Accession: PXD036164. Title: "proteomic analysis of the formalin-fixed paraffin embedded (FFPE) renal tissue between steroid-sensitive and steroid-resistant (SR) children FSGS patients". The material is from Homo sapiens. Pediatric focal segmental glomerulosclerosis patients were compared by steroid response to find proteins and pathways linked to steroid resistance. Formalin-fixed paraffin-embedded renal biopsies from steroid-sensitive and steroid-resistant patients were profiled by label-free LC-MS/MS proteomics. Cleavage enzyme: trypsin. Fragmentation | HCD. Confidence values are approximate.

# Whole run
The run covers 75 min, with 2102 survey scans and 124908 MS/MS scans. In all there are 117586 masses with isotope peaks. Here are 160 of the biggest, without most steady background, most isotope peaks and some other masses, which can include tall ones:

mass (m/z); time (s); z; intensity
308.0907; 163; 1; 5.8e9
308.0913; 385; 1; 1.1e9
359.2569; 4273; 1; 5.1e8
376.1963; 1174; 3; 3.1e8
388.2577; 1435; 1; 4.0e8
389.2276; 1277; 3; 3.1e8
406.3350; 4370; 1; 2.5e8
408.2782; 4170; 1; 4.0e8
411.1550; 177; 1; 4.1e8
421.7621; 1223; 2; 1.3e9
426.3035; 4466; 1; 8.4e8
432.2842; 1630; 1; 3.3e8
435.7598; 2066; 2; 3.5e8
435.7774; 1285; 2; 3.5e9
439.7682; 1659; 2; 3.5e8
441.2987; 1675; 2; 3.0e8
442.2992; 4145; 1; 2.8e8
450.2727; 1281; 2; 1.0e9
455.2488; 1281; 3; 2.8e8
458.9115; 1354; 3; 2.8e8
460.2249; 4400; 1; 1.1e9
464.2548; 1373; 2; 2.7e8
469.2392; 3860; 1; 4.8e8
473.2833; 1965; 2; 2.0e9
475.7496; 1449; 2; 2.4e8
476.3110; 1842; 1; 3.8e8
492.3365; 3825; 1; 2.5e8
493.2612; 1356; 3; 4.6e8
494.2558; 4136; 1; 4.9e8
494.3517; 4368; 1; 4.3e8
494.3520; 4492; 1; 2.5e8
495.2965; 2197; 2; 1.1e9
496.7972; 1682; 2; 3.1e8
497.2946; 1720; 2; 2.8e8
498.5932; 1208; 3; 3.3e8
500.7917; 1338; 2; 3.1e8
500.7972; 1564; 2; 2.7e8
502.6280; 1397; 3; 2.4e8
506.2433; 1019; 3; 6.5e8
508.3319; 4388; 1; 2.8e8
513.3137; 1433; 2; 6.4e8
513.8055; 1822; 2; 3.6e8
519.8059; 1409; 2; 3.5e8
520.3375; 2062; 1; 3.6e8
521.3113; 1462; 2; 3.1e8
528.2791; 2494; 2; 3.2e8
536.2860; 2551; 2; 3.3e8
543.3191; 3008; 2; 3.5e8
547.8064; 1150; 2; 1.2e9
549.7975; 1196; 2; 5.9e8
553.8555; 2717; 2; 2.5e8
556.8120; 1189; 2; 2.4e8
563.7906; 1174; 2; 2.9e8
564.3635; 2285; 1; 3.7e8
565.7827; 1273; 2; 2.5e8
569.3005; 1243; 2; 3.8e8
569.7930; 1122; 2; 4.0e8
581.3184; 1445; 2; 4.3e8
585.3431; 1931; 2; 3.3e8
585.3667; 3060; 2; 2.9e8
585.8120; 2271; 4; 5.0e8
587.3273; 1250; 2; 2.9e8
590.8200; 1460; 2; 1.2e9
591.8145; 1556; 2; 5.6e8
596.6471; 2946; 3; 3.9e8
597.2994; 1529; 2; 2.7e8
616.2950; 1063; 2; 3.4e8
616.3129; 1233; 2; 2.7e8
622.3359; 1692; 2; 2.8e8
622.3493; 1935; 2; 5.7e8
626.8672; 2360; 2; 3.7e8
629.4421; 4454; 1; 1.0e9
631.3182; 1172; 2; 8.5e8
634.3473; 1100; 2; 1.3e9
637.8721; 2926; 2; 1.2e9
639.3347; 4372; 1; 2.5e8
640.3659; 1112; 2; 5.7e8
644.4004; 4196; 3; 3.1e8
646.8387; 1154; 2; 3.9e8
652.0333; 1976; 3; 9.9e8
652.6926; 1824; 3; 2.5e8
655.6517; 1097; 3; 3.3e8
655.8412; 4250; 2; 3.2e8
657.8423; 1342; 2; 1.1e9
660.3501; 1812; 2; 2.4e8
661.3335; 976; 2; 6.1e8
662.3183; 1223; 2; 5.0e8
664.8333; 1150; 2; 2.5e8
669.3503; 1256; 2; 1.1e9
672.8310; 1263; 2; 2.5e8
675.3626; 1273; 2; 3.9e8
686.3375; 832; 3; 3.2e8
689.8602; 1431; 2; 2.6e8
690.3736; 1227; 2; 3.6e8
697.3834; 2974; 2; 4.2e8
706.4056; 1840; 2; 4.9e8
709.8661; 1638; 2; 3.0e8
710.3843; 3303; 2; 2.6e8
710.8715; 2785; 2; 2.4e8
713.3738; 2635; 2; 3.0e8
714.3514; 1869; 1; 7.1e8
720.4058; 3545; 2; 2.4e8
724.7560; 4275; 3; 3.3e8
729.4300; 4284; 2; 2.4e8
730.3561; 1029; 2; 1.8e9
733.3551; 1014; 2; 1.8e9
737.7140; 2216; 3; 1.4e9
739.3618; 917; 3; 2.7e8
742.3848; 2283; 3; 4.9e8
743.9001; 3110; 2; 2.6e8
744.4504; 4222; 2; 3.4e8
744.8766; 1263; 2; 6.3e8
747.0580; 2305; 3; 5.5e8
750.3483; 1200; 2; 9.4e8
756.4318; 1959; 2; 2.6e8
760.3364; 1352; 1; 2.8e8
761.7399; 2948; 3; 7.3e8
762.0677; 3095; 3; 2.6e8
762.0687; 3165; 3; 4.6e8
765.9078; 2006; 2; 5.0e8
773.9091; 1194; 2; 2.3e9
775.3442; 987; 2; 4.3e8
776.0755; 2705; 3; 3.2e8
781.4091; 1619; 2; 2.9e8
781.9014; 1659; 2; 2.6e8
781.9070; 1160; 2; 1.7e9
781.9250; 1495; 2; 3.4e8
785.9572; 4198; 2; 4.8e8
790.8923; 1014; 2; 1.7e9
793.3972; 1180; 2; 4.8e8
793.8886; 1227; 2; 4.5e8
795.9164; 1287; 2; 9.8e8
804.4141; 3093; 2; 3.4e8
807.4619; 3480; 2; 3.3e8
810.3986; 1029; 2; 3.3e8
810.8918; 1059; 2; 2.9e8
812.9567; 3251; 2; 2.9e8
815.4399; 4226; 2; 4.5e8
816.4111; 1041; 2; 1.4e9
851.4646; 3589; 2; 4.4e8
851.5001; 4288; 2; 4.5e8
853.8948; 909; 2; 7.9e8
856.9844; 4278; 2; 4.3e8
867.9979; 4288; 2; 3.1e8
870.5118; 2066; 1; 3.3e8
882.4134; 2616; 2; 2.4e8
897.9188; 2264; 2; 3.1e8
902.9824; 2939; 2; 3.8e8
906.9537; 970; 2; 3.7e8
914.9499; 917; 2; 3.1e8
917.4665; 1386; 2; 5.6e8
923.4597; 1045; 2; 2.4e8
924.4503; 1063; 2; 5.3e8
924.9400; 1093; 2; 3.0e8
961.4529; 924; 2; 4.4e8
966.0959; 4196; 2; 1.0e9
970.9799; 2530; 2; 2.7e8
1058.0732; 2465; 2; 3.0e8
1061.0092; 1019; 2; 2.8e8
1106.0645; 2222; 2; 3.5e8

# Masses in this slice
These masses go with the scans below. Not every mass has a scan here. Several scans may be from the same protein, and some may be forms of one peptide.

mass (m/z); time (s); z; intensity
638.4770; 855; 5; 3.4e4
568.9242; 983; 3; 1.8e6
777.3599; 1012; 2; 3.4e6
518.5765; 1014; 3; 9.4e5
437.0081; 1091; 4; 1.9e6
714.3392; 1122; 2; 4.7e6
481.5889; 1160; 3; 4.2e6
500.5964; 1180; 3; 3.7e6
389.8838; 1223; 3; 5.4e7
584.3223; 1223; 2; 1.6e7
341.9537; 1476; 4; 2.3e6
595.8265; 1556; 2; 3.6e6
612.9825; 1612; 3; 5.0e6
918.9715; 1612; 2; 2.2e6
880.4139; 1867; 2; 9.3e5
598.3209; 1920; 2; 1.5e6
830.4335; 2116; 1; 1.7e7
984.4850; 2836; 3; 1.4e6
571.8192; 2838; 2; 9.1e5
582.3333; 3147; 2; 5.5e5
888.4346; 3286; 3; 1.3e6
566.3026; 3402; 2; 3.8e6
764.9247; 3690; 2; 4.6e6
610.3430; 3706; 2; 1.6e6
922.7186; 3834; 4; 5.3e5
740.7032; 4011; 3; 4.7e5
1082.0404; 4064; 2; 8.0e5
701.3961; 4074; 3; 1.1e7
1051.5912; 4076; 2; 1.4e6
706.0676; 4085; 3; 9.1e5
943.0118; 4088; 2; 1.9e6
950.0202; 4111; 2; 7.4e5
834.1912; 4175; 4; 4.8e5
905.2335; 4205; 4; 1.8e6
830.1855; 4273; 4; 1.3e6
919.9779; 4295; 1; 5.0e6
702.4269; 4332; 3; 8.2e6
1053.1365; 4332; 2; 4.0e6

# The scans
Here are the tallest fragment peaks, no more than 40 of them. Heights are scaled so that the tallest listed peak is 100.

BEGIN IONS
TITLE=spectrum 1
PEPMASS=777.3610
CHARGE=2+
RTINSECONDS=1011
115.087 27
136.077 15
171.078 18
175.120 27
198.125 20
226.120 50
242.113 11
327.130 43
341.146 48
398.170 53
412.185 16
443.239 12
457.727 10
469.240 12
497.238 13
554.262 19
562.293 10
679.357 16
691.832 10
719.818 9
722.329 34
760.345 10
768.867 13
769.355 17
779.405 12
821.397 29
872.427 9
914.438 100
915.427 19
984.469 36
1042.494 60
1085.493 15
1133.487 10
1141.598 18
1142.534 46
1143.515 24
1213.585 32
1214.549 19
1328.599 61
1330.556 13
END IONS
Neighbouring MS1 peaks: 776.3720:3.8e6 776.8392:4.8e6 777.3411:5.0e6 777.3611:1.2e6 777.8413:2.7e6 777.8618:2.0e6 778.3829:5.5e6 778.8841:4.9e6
Interpreted peaks: 175.12 y1, 562.29 y5, 722.33 y6, 821.40 y7, 984.47 y8, 1142.53 y10, 1328.60 y12, 226.12 b2, 341.15 b3, 412.19 b4, 443.24 y4-H2O, 198.13 a2, 136.08 imm. Y
Top candidate: PQDAGTYVC[Carbamidomethyl]TATNR, 0.99

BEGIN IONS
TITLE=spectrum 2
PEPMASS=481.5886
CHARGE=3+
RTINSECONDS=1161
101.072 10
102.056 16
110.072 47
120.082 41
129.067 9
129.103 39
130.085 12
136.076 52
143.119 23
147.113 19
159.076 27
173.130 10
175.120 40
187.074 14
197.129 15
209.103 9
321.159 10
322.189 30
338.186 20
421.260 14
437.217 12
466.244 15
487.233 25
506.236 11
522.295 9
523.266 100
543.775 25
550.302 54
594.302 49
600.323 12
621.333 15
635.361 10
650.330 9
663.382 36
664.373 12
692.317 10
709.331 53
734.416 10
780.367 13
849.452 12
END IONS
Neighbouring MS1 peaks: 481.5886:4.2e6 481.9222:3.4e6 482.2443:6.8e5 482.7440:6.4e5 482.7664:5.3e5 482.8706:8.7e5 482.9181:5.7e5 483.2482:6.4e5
Interpreted peaks: 175.12 y1, 338.19 y2, 466.24 y3, 523.27 y4, 594.30 y5, 709.33 y6, 780.37 y7, 322.19 b3, 421.26 b4, 550.30 b5, 663.38 b6, 849.45 b8, 321.16 y2-NH3, 506.24 y4-NH3, 129.07 internal AG, 159.08 internal AD-CO, 187.07 internal AD, 209.10 internal AH, 437.22 internal AHVE, 101.07 imm. Q, 102.06 imm. E, 110.07 imm. H, 136.08 imm. Y
Top candidate: IAHVELADAGQYR, 0.99

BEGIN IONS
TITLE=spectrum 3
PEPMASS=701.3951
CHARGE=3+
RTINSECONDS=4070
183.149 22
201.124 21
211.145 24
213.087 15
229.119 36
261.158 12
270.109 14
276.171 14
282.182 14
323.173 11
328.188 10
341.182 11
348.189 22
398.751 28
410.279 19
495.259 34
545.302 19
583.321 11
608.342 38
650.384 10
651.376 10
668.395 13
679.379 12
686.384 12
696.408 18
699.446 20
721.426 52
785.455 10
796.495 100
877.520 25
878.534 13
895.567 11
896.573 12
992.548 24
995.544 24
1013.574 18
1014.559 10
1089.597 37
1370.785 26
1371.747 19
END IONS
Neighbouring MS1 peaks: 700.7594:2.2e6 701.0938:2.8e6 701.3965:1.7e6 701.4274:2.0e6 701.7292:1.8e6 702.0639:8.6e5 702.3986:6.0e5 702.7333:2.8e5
Interpreted peaks: 261.16 y3, 348.19 y4, 495.26 y5, 608.34 y6, 721.43 y7, 877.52 y9, 992.55 y10, 1089.60 y11, 545.30 y11²⁺, 1370.79 y14, 229.12 b2, 328.19 b3, 1013.57 b9, 201.12 a2, 183.15 internal PL-CO, 211.15 internal PL, 213.09 internal PD, 270.11 internal PDG, 276.17 internal FK, 282.18 internal PLA, 410.28 internal KPLA
Top candidate: LDVEFKPLAPDGVLLFSGGK, 0.99
Apparently also in the isolation window: LVNQQLLADPLVPPQLTIK (3+), giving 583.32 b5, 696.41 b6, 699.45 y6, 796.50 y7, 895.57 y8

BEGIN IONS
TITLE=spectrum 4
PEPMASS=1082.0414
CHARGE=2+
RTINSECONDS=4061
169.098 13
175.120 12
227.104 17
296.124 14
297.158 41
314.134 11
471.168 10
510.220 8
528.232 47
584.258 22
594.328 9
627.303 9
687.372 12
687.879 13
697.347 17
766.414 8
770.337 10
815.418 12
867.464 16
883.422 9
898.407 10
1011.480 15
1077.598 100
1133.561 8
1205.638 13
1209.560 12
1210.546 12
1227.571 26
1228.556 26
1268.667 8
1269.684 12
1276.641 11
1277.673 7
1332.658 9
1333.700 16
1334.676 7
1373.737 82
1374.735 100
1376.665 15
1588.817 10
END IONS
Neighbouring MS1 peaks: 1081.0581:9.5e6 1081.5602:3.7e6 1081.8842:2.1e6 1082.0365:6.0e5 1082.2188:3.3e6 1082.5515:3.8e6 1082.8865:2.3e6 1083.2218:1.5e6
Interpreted peaks: 175.12 y1, 815.42 y7, 1332.66 y12, 1268.67 y12-CH4SO
Top candidate: SGPVEDFVSLAM[Oxidation]VGGHLEFR, 0.60 / SPLAEEGRLNC[Carbamidomethyl]STSPEIFR, 0.05

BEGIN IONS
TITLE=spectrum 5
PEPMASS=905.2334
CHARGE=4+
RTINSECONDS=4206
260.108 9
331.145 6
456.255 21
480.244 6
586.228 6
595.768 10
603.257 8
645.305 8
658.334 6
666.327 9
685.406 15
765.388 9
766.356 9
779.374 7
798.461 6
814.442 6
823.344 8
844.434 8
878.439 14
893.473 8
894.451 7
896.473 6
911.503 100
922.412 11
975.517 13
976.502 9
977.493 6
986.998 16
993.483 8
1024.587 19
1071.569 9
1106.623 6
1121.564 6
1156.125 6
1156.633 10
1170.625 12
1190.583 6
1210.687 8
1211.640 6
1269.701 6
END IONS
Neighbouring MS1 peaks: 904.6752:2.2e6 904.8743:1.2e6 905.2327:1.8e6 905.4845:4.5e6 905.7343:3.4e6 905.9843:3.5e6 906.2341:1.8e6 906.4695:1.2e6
Interpreted peaks: 685.41 y6, 814.44 y7, 911.50 y8, 456.26 y8²⁺, 1024.59 y9, 1210.69 y11, 1106.62 y21²⁺, 260.11 b2, 331.15 b3, 603.26 b6, 823.34 b8, 922.41 b9, 586.23 b6-NH3, 480.24 internal PEGPV, 666.33 internal PEGPVW
Top candidate: C[Carbamidomethyl]VASNAYGVAQSVVNLSVHGPPTVSVLPEGPVWVK, 0.90

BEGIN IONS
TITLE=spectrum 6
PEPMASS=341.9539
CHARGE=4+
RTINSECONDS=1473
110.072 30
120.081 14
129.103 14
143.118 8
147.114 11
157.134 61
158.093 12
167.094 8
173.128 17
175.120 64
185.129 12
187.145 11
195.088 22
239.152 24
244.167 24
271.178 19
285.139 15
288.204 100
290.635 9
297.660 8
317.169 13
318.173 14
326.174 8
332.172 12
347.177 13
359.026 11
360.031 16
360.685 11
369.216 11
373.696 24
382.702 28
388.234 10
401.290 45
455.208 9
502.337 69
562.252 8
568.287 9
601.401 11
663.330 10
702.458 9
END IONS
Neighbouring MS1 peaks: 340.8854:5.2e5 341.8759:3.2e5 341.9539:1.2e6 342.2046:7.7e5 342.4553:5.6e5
Interpreted peaks: 175.12 y1, 288.20 y2, 401.29 y3, 502.34 y4, 601.40 y5, 702.46 y6, 185.13 b2, 663.33 b6, 332.17 b6²⁺, 382.70 b7²⁺, 158.09 y1-NH3, 271.18 y2-NH3, 373.70 b7-H2O²⁺, 157.13 a2, 167.09 internal GH-CO, 195.09 internal GH, 110.07 imm. H, 120.08 imm. F
Top candidate: ALGHFHTVTLLR, 0.99

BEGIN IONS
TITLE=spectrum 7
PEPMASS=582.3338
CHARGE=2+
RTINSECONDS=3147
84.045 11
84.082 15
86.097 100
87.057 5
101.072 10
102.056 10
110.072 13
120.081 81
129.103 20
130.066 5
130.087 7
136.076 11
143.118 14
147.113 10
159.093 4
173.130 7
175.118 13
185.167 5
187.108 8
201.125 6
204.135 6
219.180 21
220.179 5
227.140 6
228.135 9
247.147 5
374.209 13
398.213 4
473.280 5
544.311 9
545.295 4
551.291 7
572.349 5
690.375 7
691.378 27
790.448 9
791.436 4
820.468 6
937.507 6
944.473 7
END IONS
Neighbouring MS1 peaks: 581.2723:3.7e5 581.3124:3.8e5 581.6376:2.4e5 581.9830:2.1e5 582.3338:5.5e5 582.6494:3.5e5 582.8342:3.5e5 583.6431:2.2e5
Interpreted peaks: 147.11 y1, 544.31 y5, 691.38 y6, 790.45 y7, 227.14 b2, 374.21 b3, 473.28 b4, 129.10 y1-H2O, 130.09 y1-NH3, 84.08 imm. K-NH3, 120.08 imm. F
Top candidate: [Formyl]-VVFVFGPDKK, 0.90

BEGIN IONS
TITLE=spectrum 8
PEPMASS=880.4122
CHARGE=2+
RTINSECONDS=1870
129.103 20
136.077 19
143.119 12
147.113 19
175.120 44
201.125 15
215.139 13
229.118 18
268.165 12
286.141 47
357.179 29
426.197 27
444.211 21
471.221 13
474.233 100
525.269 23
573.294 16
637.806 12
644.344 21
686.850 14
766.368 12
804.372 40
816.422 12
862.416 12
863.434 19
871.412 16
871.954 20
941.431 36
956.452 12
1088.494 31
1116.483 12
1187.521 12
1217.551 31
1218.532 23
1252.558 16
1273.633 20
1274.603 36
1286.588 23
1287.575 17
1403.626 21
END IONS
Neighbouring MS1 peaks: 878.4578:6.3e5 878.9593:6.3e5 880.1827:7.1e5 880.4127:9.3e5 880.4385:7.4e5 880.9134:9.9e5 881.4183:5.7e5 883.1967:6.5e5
Interpreted peaks: 175.12 y1, 474.23 y4, 644.34 y6, 804.37 y7, 941.43 y8, 471.22 y8²⁺, 1088.49 y9, 1217.55 y10, 229.12 b2, 286.14 b3, 357.18 b4, 444.21 b5, 956.45 b9, 1116.48 b10, 1187.52 b11, 1286.59 b12, 426.20 b5-H2O, 525.27 b6-H2O, 201.13 a2, 871.41 precursor-H2O²⁺, 268.17 internal AVP
Top candidate: [Formyl]-SIGASVEFHC[Carbamidomethyl]AVPSDR, 0.85

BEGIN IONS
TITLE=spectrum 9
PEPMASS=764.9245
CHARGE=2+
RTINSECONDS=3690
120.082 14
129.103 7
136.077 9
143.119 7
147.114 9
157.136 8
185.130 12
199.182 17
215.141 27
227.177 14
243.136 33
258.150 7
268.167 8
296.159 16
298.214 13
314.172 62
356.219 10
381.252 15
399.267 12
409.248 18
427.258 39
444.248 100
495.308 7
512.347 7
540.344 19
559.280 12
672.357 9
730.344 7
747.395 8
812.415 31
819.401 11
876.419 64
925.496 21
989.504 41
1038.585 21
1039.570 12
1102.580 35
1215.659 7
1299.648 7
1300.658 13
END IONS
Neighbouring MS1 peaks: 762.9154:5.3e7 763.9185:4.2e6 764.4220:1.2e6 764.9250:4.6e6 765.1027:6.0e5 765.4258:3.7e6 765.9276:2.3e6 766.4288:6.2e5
Interpreted peaks: 147.11 y1, 444.25 y4, 559.28 y5, 672.36 y6, 819.40 y7, 876.42 y8, 989.50 y9, 1102.58 y10, 1215.66 y11, 243.14 b2, 314.17 b3, 427.26 b4, 540.34 b5, 129.10 y1-H2O, 258.15 y2-H2O, 812.42 y8-CH4SO, 1038.59 y10-CH4SO, 296.16 b3-H2O, 409.25 b4-H2O, 215.14 a2, 512.35 a5, 157.14 internal LA-CO, 185.13 internal LA, 199.18 internal IL-CO, 227.18 internal IL, 298.21 internal LAI
Top candidate: ELAILLGM[Oxidation]LDPAEK, 0.99

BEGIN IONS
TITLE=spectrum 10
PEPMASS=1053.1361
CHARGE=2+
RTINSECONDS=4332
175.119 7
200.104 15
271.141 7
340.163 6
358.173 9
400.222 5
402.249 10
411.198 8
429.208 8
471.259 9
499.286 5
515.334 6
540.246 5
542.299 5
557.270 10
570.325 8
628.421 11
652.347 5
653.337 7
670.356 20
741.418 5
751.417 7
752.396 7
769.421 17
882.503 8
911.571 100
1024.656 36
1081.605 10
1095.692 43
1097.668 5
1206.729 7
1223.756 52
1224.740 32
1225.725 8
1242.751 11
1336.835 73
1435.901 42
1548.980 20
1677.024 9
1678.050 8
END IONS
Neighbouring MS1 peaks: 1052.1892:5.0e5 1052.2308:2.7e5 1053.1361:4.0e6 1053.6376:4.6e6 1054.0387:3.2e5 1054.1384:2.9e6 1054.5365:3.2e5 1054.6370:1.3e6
Interpreted peaks: 175.12 y1, 402.25 y3, 515.33 y4, 628.42 y5, 911.57 y8, 1024.66 y9, 1095.69 y10, 1223.76 y11, 1336.84 y12, 1435.90 y13, 1548.98 y14, 1677.02 y15, 200.10 b2, 271.14 b3, 358.17 b4, 429.21 b5, 557.27 b6, 670.36 b7, 769.42 b8, 882.50 b9, 1081.61 b11, 1206.73 y11-NH3, 340.16 b4-H2O, 411.20 b5-H2O, 540.25 b6-NH3, 652.35 b7-H2O, 653.34 b7-NH3, 751.42 b8-H2O, 752.40 b8-NH3, 400.22 internal SAQL
Top candidate: AQASAQLVIQALPSVLINIR, 0.99

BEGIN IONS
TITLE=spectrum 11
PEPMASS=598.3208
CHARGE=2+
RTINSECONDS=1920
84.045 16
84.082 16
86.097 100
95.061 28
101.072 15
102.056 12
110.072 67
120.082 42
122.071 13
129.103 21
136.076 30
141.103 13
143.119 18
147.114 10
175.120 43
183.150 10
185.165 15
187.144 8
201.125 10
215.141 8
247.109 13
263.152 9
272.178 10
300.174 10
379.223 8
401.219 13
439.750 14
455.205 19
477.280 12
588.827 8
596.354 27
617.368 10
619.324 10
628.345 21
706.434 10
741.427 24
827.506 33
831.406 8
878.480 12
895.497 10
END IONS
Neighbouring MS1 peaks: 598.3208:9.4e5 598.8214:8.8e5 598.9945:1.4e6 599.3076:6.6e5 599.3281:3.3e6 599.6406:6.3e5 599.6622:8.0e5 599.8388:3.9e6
Interpreted peaks: 175.12 y1, 401.22 y3, 628.35 y5, 741.43 y6, 878.48 y7, 439.75 y7²⁺, 247.11 b2, 455.21 b4, 84.05 imm. E-H2O, 86.10 imm. L/I, 101.07 imm. Q, 102.06 imm. E, 110.07 imm. H, 120.08 imm. F
Top candidate: [Formyl]-AFAHLQVPER, 0.85

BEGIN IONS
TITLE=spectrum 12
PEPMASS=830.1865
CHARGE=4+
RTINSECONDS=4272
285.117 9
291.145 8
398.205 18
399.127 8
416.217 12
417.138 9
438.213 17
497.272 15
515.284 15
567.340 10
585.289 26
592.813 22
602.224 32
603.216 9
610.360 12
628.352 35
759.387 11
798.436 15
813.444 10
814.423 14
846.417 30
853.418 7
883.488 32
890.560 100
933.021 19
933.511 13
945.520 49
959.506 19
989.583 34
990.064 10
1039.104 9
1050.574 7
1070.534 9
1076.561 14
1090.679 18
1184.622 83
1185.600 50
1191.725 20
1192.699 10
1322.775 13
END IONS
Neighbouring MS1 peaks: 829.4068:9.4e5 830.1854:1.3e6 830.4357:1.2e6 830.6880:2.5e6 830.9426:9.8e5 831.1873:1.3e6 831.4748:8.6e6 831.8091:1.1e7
Interpreted peaks: 628.35 y5, 759.39 y6, 846.42 y7, 959.51 y8, 1184.62 y10, 592.81 y10²⁺, 798.44 y14²⁺, 602.22 b6, 1070.53 y9-NH3, 853.42 b17-NH3²⁺
Top candidate: C[Pyro-carbamidomethyl]TATNAAGTTQSHVLLLVQALPQISMPQEVR, 0.35

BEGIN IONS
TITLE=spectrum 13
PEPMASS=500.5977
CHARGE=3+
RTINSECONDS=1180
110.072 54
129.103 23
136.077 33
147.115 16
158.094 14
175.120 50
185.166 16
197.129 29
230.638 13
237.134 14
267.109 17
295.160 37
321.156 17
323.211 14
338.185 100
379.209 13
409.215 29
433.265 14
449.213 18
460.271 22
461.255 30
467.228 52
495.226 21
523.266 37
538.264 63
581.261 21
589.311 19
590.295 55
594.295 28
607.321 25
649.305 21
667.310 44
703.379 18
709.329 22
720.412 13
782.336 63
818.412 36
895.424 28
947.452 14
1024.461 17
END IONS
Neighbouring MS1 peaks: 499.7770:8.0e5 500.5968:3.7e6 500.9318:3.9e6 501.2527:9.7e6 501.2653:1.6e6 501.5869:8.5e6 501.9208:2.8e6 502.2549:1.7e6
Relative to scan 2, this peptide measures about 57.03 Da heavier. The peaks in common include scan 2's y1, y2, y4, y5 and y6. Moved by the same mass: that scan's b3 to 379.21, b5 to 607.32, b6 to 720.41.
Interpreted peaks: 175.12 y1, 338.19 y2, 523.27 y4, 594.30 y5, 709.33 y6, 379.21 b3, 607.32 b5, 720.41 b6, 158.09 y1-NH3, 321.16 y2-NH3, 449.21 y3-NH3, 460.27 b4-H2O, 230.64 b4-H2O²⁺, 589.31 b5-H2O, 295.16 b5-H2O²⁺, 237.13 internal HV, 110.07 imm. H, 136.08 imm. Y
Top candidate: [Carbamidomethyl]-IAHVELADAGQYR, 0.60 / IAH[Carbamidomethyl]VELADAGQYR, 0.15

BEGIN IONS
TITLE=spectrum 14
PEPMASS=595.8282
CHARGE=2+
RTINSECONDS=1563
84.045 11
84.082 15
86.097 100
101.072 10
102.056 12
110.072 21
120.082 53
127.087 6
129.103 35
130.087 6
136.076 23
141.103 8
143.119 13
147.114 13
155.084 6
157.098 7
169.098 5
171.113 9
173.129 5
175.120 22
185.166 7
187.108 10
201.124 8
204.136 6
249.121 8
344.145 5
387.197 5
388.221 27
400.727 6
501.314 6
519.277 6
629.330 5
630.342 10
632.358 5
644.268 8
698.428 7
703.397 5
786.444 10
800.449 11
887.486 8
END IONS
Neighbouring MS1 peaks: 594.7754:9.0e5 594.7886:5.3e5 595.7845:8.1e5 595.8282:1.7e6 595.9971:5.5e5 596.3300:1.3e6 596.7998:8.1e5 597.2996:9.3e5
Interpreted peaks: 147.11 y1, 204.14 y2, 388.22 y4, 630.34 y6, 786.44 y7, 887.49 y8, 157.10 b2, 130.09 y1-NH3, 187.11 y2-NH3, 129.10 a2, 84.05 imm. E-H2O, 84.08 imm. K-NH3, 86.10 imm. L/I, 102.06 imm. E, 120.08 imm. F
Top candidate: GVFTK[Formyl]ELPSGK, 0.90

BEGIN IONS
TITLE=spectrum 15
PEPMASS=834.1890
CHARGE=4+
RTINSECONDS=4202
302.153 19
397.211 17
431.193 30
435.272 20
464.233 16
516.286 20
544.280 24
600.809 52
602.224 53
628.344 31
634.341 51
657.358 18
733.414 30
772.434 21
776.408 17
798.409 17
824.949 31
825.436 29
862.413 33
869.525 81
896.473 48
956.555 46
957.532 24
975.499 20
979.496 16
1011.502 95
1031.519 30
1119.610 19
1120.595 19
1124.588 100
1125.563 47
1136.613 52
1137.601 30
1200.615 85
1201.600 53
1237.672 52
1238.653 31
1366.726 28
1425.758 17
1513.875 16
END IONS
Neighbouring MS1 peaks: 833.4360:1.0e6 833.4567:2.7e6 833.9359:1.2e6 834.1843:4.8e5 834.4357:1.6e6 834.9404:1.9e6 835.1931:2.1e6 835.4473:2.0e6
Interpreted peaks: 628.34 y5, 862.41 y7, 975.50 y8, 1200.62 y10, 600.81 y10²⁺, 657.36 y11²⁺, 1366.73 y25²⁺, 602.22 b6, 798.41 y7-CH4SO, 1136.61 y10-CH4SO
Top candidate: C[Pyro-carbamidomethyl]TATNAAGTTQSHVLLLVQALPQISM[Oxidation]PQEVR, 0.35

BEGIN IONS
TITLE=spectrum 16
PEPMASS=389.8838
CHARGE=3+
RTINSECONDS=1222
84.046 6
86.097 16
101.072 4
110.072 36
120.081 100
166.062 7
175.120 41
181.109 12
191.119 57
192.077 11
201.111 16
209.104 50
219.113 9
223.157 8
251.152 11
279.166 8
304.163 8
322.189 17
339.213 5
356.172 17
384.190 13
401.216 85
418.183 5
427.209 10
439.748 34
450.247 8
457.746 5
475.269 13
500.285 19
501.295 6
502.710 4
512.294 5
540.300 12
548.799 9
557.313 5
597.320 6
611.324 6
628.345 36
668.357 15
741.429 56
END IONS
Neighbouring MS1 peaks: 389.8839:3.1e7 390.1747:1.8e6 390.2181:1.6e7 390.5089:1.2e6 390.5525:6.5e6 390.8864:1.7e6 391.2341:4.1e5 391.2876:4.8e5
Relative to scan 11, the neutral mass is about 28.00 Da lighter. The peaks in common include that scan's y1, y3, y5, y6 and y7²⁺. Moved by the same mass: that scan's b2 to 219.11, b4 to 427.21.
Interpreted peaks: 175.12 y1, 304.16 y2, 401.22 y3, 201.11 y3²⁺, 500.29 y4, 628.35 y5, 741.43 y6, 439.75 y7²⁺, 475.27 y8²⁺, 548.80 y9²⁺, 219.11 b2, 427.21 b4, 540.30 b5, 668.36 b6, 384.19 y3-NH3, 611.32 y5-NH3, 191.12 a2, 181.11 internal AH-CO, 209.10 internal AH, 223.16 internal HL-CO, 251.15 internal HL, 322.19 internal AHL, 356.17 internal FAH, 450.25 internal AHLQ, 84.05 imm. E-H2O, 86.10 imm. L/I, 101.07 imm. Q, 110.07 imm. H, 120.08 imm. F
Top candidate: AFAHLQVPER, 0.99

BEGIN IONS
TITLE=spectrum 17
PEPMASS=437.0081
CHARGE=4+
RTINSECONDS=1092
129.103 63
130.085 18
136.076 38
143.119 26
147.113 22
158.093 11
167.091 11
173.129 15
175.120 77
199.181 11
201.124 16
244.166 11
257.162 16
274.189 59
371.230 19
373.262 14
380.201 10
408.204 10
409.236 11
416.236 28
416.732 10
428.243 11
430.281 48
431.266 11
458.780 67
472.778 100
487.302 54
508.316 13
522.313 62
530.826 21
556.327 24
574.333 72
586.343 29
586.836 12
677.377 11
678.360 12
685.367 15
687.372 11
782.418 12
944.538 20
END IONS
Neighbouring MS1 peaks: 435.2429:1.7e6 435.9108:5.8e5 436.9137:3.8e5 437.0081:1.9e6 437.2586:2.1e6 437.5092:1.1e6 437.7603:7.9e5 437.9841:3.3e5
Interpreted peaks: 175.12 y1, 274.19 y2, 373.26 y3, 430.28 y4, 487.30 y5, 574.33 y6, 408.20 b4, 416.24 b8²⁺, 472.78 b9²⁺, 522.31 b10²⁺, 586.34 b11²⁺, 158.09 y1-NH3, 257.16 y2-NH3, 556.33 y6-H2O, 685.37 y7-NH3, 129.10 a1
Top candidate: [Carbamidomethyl]-VGGHLRPGIVQSGGVVR, 0.55 / VGGH[Carbamidomethyl]LRPGIVQSGGVVR, 0.20

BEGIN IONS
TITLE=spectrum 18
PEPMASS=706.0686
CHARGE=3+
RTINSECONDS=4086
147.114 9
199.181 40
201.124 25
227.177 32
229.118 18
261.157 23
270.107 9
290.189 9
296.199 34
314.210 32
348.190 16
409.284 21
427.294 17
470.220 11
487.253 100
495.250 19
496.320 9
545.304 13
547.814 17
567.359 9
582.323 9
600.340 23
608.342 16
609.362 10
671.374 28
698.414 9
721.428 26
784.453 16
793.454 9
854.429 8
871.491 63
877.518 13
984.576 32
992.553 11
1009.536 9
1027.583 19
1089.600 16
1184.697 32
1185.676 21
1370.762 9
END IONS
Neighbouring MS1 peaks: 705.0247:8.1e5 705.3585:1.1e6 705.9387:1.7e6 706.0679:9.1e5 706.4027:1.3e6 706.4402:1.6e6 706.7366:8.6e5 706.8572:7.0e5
Relative to scan 3, this peptide measures about 14.02 Da heavier. Recurring here: that scan's y5, y6, y7, y9, y10, y11, y11²⁺ and y14. Moved by the same mass: that scan's b9 to 1027.58.
Interpreted peaks: 147.11 y1, 261.16 y3, 348.19 y4, 495.25 y5, 608.34 y6, 721.43 y7, 877.52 y9, 992.55 y10, 1089.60 y11, 545.30 y11²⁺, 1370.76 y14, 229.12 b2, 1027.58 b9, 201.12 a2
Top candidate: LDVEFK[Methyl]PLAPDGVLLFSGGK, 0.65 / LDVE[Methyl]FKPLAPDGVLLFSGGK, 0.20

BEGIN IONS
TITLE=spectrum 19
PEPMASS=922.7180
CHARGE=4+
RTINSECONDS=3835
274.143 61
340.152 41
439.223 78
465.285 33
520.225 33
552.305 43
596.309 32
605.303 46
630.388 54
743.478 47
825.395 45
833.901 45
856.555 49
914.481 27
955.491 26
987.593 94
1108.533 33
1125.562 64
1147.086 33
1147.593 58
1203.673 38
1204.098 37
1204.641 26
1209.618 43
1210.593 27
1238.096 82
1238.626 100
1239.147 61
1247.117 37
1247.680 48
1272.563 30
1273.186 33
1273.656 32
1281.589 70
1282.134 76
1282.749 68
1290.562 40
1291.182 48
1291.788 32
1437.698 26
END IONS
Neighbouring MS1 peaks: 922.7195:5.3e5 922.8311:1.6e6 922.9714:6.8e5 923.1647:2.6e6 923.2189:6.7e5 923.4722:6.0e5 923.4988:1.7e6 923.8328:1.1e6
Interpreted peaks: 955.49 y9, 1125.56 y21²⁺, 1273.66 y25²⁺, 340.15 b3, 439.22 b4, 552.31 b5
Top candidate: [Gln->pyro-Glu]-QVEVIVDTGAM[Oxidation]APGAPQVQAEEAELTVEAGHTATLR, 0.60

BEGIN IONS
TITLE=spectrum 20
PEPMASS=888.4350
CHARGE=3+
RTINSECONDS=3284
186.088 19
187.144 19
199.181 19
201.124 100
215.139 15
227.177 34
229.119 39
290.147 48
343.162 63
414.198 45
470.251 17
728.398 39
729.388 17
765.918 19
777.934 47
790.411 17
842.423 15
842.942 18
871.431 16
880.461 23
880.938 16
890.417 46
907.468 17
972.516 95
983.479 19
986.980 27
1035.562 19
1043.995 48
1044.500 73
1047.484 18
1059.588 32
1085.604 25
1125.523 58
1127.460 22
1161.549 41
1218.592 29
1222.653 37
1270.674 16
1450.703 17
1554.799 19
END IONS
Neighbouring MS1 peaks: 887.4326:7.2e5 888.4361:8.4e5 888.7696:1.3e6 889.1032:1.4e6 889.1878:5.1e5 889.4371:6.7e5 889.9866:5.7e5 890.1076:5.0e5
Interpreted peaks: 290.15 y2, 728.40 y6, 972.52 y8, 1085.60 y9, 777.93 y13²⁺, 986.98 y16²⁺, 1044.00 y17²⁺, 229.12 b2, 343.16 b3, 414.20 b4, 201.12 a2, 186.09 internal NA, 199.18 internal II-CO, 227.18 internal II, 1044.50 y17²⁺ isotope
Top candidate: DINAYNC[Carbamidomethyl]EEPTEK[Methyl]LPFPIIDDR, 0.30 / DINAYNC[Carbamidomethyl]EEPTE[Methyl]KLPFPIIDDR, 0.10

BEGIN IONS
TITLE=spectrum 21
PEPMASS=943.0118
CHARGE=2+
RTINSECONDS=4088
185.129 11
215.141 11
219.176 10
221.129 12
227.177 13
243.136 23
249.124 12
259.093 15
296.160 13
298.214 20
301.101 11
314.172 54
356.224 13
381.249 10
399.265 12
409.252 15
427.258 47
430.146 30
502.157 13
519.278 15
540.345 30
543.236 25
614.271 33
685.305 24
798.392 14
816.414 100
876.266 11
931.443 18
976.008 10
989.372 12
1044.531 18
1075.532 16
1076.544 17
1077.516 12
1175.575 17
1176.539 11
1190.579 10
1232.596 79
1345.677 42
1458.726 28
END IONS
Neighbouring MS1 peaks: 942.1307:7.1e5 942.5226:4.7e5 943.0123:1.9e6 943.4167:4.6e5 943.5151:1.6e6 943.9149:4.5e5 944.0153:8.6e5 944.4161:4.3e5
Compared with scan 9, the neutral mass is about 356.17 Da heavier. Recurring here: scan 9's b2, b3, b4 and b5. Moved by the same mass: that scan's y7 to 1175.58 (y10 here), y8 to 1232.60 (y11 here), y9 to 1345.68 (y12 here).
Interpreted peaks: 519.28 y4, 816.41 y7, 931.44 y8, 1044.53 y9, 1175.58 y10, 1232.60 y11, 1345.68 y12, 243.14 b2, 314.17 b3, 427.26 b4, 540.35 b5, 798.39 y7-H2O, 296.16 b3-H2O, 409.25 b4-H2O, 215.14 a2, 399.27 a4, 185.13 internal LA, 227.18 internal IL, 298.21 internal LAI
Top candidate: ELAILLGMLDPAEKDEK, 0.99

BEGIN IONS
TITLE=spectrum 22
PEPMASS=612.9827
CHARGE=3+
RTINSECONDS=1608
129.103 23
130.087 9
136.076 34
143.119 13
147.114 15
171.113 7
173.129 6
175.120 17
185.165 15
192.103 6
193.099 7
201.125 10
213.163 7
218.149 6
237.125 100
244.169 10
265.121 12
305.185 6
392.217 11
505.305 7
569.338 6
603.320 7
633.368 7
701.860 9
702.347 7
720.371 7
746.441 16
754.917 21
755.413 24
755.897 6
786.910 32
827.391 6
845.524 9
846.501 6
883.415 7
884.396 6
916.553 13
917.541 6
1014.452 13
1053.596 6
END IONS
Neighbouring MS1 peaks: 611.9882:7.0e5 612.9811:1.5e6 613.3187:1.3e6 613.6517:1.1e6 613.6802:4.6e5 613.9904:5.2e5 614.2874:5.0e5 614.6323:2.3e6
Interpreted peaks: 147.11 y1, 218.15 y2, 305.19 y3, 392.22 y4, 505.31 y5, 633.37 y6, 746.44 y7, 845.52 y8, 916.55 y9, 1053.60 y10, 701.86 y13²⁺, 786.91 y15²⁺, 265.12 b2, 129.10 y1-H2O, 130.09 y1-NH3, 201.13 y2-NH3, 754.92 y15-CH4SO²⁺, 237.13 a2, 143.12 internal GL-CO, 171.11 internal GL, 185.17 internal VL-CO, 213.16 internal VL, 136.08 imm. Y, 755.41 y15-CH4SO²⁺ isotope
Top candidate: TYGLM[Oxidation]DSHAVLQISSAK, 0.98

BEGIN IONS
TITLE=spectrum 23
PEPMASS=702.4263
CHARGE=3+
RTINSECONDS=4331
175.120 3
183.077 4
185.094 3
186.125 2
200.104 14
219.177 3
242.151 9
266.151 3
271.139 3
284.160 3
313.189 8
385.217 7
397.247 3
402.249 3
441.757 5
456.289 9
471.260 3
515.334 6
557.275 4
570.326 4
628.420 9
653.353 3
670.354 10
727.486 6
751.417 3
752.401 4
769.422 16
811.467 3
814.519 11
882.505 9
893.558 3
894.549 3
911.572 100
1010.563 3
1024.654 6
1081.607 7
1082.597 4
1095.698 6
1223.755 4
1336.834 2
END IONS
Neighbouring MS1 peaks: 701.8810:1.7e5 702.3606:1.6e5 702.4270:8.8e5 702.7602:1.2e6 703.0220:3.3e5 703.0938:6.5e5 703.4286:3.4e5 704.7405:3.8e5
Same neutral mass as scan 10, at another charge and at about the same time. Shared peaks include scan 10's y3, y4, y5, y8, y9, y10, y11 and y12.
Interpreted peaks: 175.12 y1, 402.25 y3, 515.33 y4, 628.42 y5, 727.49 y6, 814.52 y7, 911.57 y8, 456.29 y8²⁺, 1024.65 y9, 1095.70 y10, 1223.76 y11, 1336.83 y12, 200.10 b2, 271.14 b3, 557.28 b6, 670.35 b7, 769.42 b8, 882.51 b9, 1010.56 b10, 1081.61 b11, 385.22 y3-NH3, 893.56 y8-H2O, 894.55 y8-NH3, 183.08 b2-NH3, 751.42 b8-H2O, 752.40 b8-NH3, 185.09 internal PS, 242.15 internal QL, 266.15 internal PSV-H2O, 284.16 internal PSV, 313.19 internal AQL, 397.25 internal LPSV
Top candidate: AQASAQLVIQALPSVLINIR, 0.99

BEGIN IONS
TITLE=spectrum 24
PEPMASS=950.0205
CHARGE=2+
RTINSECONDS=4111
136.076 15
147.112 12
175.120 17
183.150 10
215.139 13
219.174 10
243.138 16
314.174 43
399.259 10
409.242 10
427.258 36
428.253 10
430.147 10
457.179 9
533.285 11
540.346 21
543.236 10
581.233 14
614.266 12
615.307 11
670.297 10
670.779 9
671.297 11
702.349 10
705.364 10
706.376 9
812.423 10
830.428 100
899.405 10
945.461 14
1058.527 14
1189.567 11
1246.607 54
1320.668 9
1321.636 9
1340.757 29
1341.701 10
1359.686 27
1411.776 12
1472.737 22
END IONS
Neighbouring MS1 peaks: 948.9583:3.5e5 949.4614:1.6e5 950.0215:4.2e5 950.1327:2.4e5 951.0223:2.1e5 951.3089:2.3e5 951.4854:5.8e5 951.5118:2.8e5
Relative to scan 21, the neutral mass is about 14.02 Da heavier. The peaks in common include that scan's b2, b3, b4 and b5. Shifted by that mass: that scan's y4 to 533.29, y7 to 830.43, y8 to 945.46, y9 to 1058.53, y10 to 1189.57.
Interpreted peaks: 147.11 y1, 533.29 y4, 830.43 y7, 945.46 y8, 1058.53 y9, 1189.57 y10, 1246.61 y11, 1359.69 y12, 1472.74 y13, 243.14 b2, 314.17 b3, 427.26 b4, 540.35 b5, 812.42 b15²⁺, 409.24 b4-H2O, 215.14 a2, 399.26 a4
Top candidate: ELAILLGMLDPAEK[Methyl]DEK, 0.50 / ELAILLGMLDPAEKDE[Methyl]K, 0.20 / ELAILLGMLDPAEKD[Methyl]EK, 0.15

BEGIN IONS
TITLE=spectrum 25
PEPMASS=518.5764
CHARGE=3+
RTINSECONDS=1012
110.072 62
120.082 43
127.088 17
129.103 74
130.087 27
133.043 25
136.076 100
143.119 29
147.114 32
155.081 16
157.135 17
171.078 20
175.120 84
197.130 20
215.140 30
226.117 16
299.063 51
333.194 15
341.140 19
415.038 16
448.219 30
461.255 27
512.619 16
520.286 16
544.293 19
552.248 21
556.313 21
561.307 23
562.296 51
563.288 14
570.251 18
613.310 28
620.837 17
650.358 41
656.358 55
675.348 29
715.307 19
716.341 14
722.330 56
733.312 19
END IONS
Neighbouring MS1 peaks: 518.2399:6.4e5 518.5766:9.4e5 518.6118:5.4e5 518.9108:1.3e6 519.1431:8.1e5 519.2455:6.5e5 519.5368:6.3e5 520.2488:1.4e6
Same neutral mass as scan 1, at another charge and at about the same time. Recurring here: that scan's b2, b3, y1, y5 and y6.
Interpreted peaks: 175.12 y1, 461.26 y4, 562.30 y5, 722.33 y6, 226.12 b2, 341.14 b3, 570.25 b6, 733.31 b7, 544.29 y5-H2O, 552.25 b6-H2O, 715.31 b7-H2O, 133.04 imm. C(cam), 136.08 imm. Y
Top candidate: PQDAGTYVC[Carbamidomethyl]TATNR, 0.99

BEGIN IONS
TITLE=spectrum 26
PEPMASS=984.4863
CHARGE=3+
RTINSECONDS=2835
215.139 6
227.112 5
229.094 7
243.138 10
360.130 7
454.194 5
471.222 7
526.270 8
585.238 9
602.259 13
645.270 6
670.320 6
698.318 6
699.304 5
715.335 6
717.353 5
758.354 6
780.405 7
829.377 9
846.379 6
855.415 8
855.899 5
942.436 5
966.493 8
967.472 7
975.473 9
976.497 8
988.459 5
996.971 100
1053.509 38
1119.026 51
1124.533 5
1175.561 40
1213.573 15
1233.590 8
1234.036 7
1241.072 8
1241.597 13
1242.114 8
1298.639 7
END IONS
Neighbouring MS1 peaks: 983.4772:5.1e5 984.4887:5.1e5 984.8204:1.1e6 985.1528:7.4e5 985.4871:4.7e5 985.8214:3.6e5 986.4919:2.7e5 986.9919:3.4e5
Interpreted peaks: 1213.57 y11, 855.42 y15²⁺, 996.97 y18²⁺, 1053.51 y19²⁺, 1119.03 y20²⁺, 243.14 b2, 471.22 b4, 602.26 b5, 715.34 b6, 846.38 b7, 1124.53 y10-H2O, 988.46 y18-NH3²⁺, 454.19 b4-NH3, 585.24 b5-NH3, 698.32 b6-NH3, 942.44 b8-NH3, 975.47 b18-H2O²⁺, 215.14 a2, 229.09 internal NN, 360.13 internal NNM
Top candidate: LENNMLMLPSVRPQDAGTYVC[Carbamidomethyl]TATNR, 0.90

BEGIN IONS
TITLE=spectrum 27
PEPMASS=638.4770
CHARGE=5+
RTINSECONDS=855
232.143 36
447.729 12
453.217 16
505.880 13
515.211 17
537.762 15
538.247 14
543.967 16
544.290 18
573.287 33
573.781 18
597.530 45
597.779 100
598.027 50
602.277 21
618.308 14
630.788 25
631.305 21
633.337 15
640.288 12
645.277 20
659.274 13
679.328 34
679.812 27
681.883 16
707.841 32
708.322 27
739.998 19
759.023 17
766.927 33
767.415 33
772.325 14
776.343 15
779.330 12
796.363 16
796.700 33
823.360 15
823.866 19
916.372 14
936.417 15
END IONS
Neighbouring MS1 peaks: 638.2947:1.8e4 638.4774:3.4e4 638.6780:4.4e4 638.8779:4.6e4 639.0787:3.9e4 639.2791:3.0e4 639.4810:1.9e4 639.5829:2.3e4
Interpreted peaks: 232.14 y2, 537.76 y9²⁺, 573.29 y10²⁺, 630.79 y11²⁺, 679.33 y12²⁺, 453.22 y12³⁺, 707.84 y13²⁺, 823.36 y15²⁺, 936.42 y17²⁺, 659.27 b10²⁺, 772.33 b12²⁺, 515.21 b12³⁺, 916.37 b15²⁺, 779.33 y14-NH3²⁺, 823.87 y15²⁺ isotope
Top candidate: C[Carbamidomethyl]EH[Carbamidomethyl]SQALHC[Carbamidomethyl]HPEAC[Carbamidomethyl]GPDATC[Carbamidomethyl]VNRPDGR, 0.10 / C[Carbamidomethyl]EHSQALH[Carbamidomethyl]C[Carbamidomethyl]HPEAC[Carbamidomethyl]GPDATC[Carbamidomethyl]VNRPDGR, 0.10 / C[Carbamidomethyl]EHSQALHC[Carbamidomethyl]H[Carbamidomethyl]PEAC[Carbamidomethyl]GPDATC[Carbamidomethyl]VNRPDGR, 0.10

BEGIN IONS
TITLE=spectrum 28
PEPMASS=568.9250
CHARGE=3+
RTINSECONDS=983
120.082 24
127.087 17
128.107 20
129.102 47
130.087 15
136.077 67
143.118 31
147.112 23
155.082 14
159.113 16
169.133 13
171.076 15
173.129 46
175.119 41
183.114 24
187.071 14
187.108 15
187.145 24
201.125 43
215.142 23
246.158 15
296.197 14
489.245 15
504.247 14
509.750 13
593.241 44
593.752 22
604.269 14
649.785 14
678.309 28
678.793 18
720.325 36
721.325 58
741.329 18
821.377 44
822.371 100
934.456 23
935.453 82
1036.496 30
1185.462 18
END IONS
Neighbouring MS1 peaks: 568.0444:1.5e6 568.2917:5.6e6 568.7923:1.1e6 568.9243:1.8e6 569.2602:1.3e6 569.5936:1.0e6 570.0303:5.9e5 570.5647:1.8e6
Interpreted peaks: nothing assigned
Top candidate: unknown

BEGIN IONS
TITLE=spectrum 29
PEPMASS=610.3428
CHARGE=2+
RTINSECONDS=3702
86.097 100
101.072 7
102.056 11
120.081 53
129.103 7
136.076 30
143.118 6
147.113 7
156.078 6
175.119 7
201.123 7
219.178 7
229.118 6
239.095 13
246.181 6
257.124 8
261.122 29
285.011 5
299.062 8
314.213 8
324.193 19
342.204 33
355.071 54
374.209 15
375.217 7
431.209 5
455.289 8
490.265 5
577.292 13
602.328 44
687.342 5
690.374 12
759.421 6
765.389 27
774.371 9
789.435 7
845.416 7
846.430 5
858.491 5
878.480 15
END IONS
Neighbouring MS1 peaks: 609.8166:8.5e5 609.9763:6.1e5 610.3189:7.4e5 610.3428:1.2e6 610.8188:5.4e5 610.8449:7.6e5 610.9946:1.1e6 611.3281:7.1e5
Interpreted peaks: 175.12 y1, 602.33 y6, 765.39 y7, 878.48 y8, 229.12 b2, 342.20 b3, 455.29 b4, 324.19 b3-H2O, 201.12 a2, 314.21 a3, 261.12 internal YP, 374.21 internal LYP, 86.10 imm. L/I, 136.08 imm. Y
Top candidate: [Formyl]-LSILYPATTGR, 0.80

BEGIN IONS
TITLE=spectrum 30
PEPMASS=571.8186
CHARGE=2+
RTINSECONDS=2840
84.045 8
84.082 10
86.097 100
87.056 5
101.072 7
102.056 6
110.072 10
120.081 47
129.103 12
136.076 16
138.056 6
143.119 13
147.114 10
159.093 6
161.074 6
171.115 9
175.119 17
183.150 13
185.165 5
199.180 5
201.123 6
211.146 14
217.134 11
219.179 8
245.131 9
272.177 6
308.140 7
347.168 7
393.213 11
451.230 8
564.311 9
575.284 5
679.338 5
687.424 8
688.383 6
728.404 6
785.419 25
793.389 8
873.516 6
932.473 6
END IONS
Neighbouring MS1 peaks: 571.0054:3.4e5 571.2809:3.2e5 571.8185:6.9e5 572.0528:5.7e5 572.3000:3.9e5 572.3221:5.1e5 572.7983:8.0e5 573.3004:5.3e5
Interpreted peaks: 175.12 y1, 347.17 y2, 575.28 y4, 785.42 y6, 393.21 y6²⁺, 932.47 y7, 211.15 b2, 183.15 a2, 217.13 internal PF-CO, 245.13 internal PF, 86.10 imm. L/I, 120.08 imm. F
Top candidate: LPFPIIDD[Carbamidomethyl]R, 0.70

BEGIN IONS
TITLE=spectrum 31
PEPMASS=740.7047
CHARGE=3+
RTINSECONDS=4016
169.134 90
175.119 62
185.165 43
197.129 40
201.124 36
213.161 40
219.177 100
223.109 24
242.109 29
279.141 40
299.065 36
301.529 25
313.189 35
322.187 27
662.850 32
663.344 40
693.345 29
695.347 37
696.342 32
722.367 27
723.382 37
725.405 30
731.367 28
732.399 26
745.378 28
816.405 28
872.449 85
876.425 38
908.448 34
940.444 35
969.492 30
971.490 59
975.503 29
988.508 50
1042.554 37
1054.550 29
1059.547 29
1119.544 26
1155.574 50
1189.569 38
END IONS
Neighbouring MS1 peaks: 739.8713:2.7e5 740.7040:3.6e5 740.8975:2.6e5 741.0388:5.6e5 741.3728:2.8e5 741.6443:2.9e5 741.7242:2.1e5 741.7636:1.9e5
Interpreted peaks: 175.12 y1, 322.19 y2, 872.45 y7, 971.49 y8, 1189.57 y10, 695.35 y12²⁺, 940.44 y16²⁺, 242.11 b3, 663.34 y12-CH4SO²⁺, 908.45 y16-CH4SO²⁺, 876.43 b17-H2O²⁺
Top candidate: SGPVEDFVSLAM[Oxidation]VGGH[Carbamidomethyl]LEFR, 0.35

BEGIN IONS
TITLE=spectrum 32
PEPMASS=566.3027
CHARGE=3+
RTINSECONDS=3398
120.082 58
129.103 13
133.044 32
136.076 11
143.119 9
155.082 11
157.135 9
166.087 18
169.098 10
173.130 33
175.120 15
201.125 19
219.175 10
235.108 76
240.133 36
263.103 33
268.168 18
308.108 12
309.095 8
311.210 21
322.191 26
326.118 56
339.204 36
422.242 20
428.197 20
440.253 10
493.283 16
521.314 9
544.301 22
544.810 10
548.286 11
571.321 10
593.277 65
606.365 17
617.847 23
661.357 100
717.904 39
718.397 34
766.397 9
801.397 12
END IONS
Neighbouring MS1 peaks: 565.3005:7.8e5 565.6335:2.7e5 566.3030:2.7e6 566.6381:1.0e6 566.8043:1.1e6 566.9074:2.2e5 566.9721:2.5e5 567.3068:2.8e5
Interpreted peaks: 175.12 y1, 322.19 y2, 548.29 y4, 544.30 y10²⁺, 617.85 y11²⁺, 661.36 y12²⁺, 717.90 y13²⁺, 263.10 b2, 801.40 y7-NH3, 235.11 a2, 173.13 internal IS-CO, 201.13 internal IS, 120.08 imm. F
Top candidate: DFISFGLVGGRPEFR, 0.99

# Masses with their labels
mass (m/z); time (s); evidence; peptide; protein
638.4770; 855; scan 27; C[Carbamidomethyl]EH[Carbamidomethyl]SQALHC[Carbamidomethyl]HPEAC[Carbamidomethyl]GPDATC[Carbamidomethyl]VNRPDGR (only a guess); HSPG2, if the peptide is right
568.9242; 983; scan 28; unknown; -
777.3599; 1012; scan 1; PQDAGTYVC[Carbamidomethyl]TATNR; HSPG2
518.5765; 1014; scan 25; PQDAGTYVC[Carbamidomethyl]TATNR; HSPG2
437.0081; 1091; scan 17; [Carbamidomethyl]-VGGHLRPGIVQSGGVVR (uncertain); HSPG2, if the peptide is right
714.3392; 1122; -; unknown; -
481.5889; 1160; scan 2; IAHVELADAGQYR; HSPG2
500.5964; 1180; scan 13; [Carbamidomethyl]-IAHVELADAGQYR (uncertain); HSPG2, if the peptide is right
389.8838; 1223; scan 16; AFAHLQVPER; HSPG2
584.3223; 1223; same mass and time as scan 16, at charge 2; AFAHLQVPER; HSPG2
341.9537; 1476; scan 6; ALGHFHTVTLLR; HSPG2
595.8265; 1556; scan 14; GVFTK[Formyl]ELPSGK; PRDX6
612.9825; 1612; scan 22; TYGLM[Oxidation]DSHAVLQISSAK; HSPG2
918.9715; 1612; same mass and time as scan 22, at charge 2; TYGLM[Oxidation]DSHAVLQISSAK; HSPG2
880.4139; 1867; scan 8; [Formyl]-SIGASVEFHC[Carbamidomethyl]AVPSDR; HSPG2
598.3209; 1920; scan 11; [Formyl]-AFAHLQVPER; HSPG2
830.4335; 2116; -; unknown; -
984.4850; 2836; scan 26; LENNMLMLPSVRPQDAGTYVC[Carbamidomethyl]TATNR; HSPG2
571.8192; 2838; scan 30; LPFPIIDD[Carbamidomethyl]R (uncertain); PRDX6, if the peptide is right
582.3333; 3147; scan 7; [Formyl]-VVFVFGPDKK; PRDX6
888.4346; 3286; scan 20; DINAYNC[Carbamidomethyl]EEPTEK[Methyl]LPFPIIDDR (only a guess); PRDX6, if the peptide is right
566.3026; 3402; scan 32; DFISFGLVGGRPEFR; HSPG2
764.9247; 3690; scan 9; ELAILLGM[Oxidation]LDPAEK; PRDX6
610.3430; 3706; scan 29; [Formyl]-LSILYPATTGR (uncertain); PRDX6, if the peptide is right
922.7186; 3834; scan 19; [Gln->pyro-Glu]-QVEVIVDTGAM[Oxidation]APGAPQVQAEEAELTVEAGHTATLR (uncertain); HSPG2, if the peptide is right
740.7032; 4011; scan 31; SGPVEDFVSLAM[Oxidation]VGGH[Carbamidomethyl]LEFR (only a guess); HSPG2, if the peptide is right
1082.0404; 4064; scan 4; SGPVEDFVSLAM[Oxidation]VGGHLEFR (uncertain); HSPG2, if the peptide is right
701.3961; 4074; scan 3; LDVEFKPLAPDGVLLFSGGK; HSPG2
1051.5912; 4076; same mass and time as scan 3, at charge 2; LDVEFKPLAPDGVLLFSGGK; HSPG2
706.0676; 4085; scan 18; LDVEFK[Methyl]PLAPDGVLLFSGGK (site uncertain); HSPG2
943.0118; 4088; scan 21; ELAILLGMLDPAEKDEK; PRDX6
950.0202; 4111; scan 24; ELAILLGMLDPAEK[Methyl]DEK (site uncertain); PRDX6
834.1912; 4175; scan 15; C[Pyro-carbamidomethyl]TATNAAGTTQSHVLLLVQALPQISM[Oxidation]PQEVR (only a guess); HSPG2, if the peptide is right
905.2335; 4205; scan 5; C[Carbamidomethyl]VASNAYGVAQSVVNLSVHGPPTVSVLPEGPVWVK; HSPG2
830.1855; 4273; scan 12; C[Pyro-carbamidomethyl]TATNAAGTTQSHVLLLVQALPQISMPQEVR (only a guess); HSPG2, if the peptide is right
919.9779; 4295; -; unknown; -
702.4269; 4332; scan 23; AQASAQLVIQALPSVLINIR; HSPG2
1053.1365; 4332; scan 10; AQASAQLVIQALPSVLINIR; HSPG2

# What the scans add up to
- Scans 1, 2, 3, 5, 6, 8, 10, 11, 16, 18, 22, 23, 25, 26 and 32: 11 peptides of Basement membrane-specific heparan sulfate proteoglycan core protein (HSPG2, P98160). These scans cover residues 3091-3125, 3160-3176, 3412-3427, 3475-3494, 3542-3554, 3621-3646, 3652-3661, 3722-3736, 3753-3764 and 3953-3972 of its 4391 residues. Scans 4, 12, 13, 15, 17, 19, 27 and 31 may belong here too.
- Scans 7, 9, 14, 21 and 24: 4 peptides of Peroxiredoxin-6 (PRDX6, P30041). These scans cover residues 109-125, 133-142 and 205-215 of its 224 residues. Scans 20, 29 and 30 may belong here too.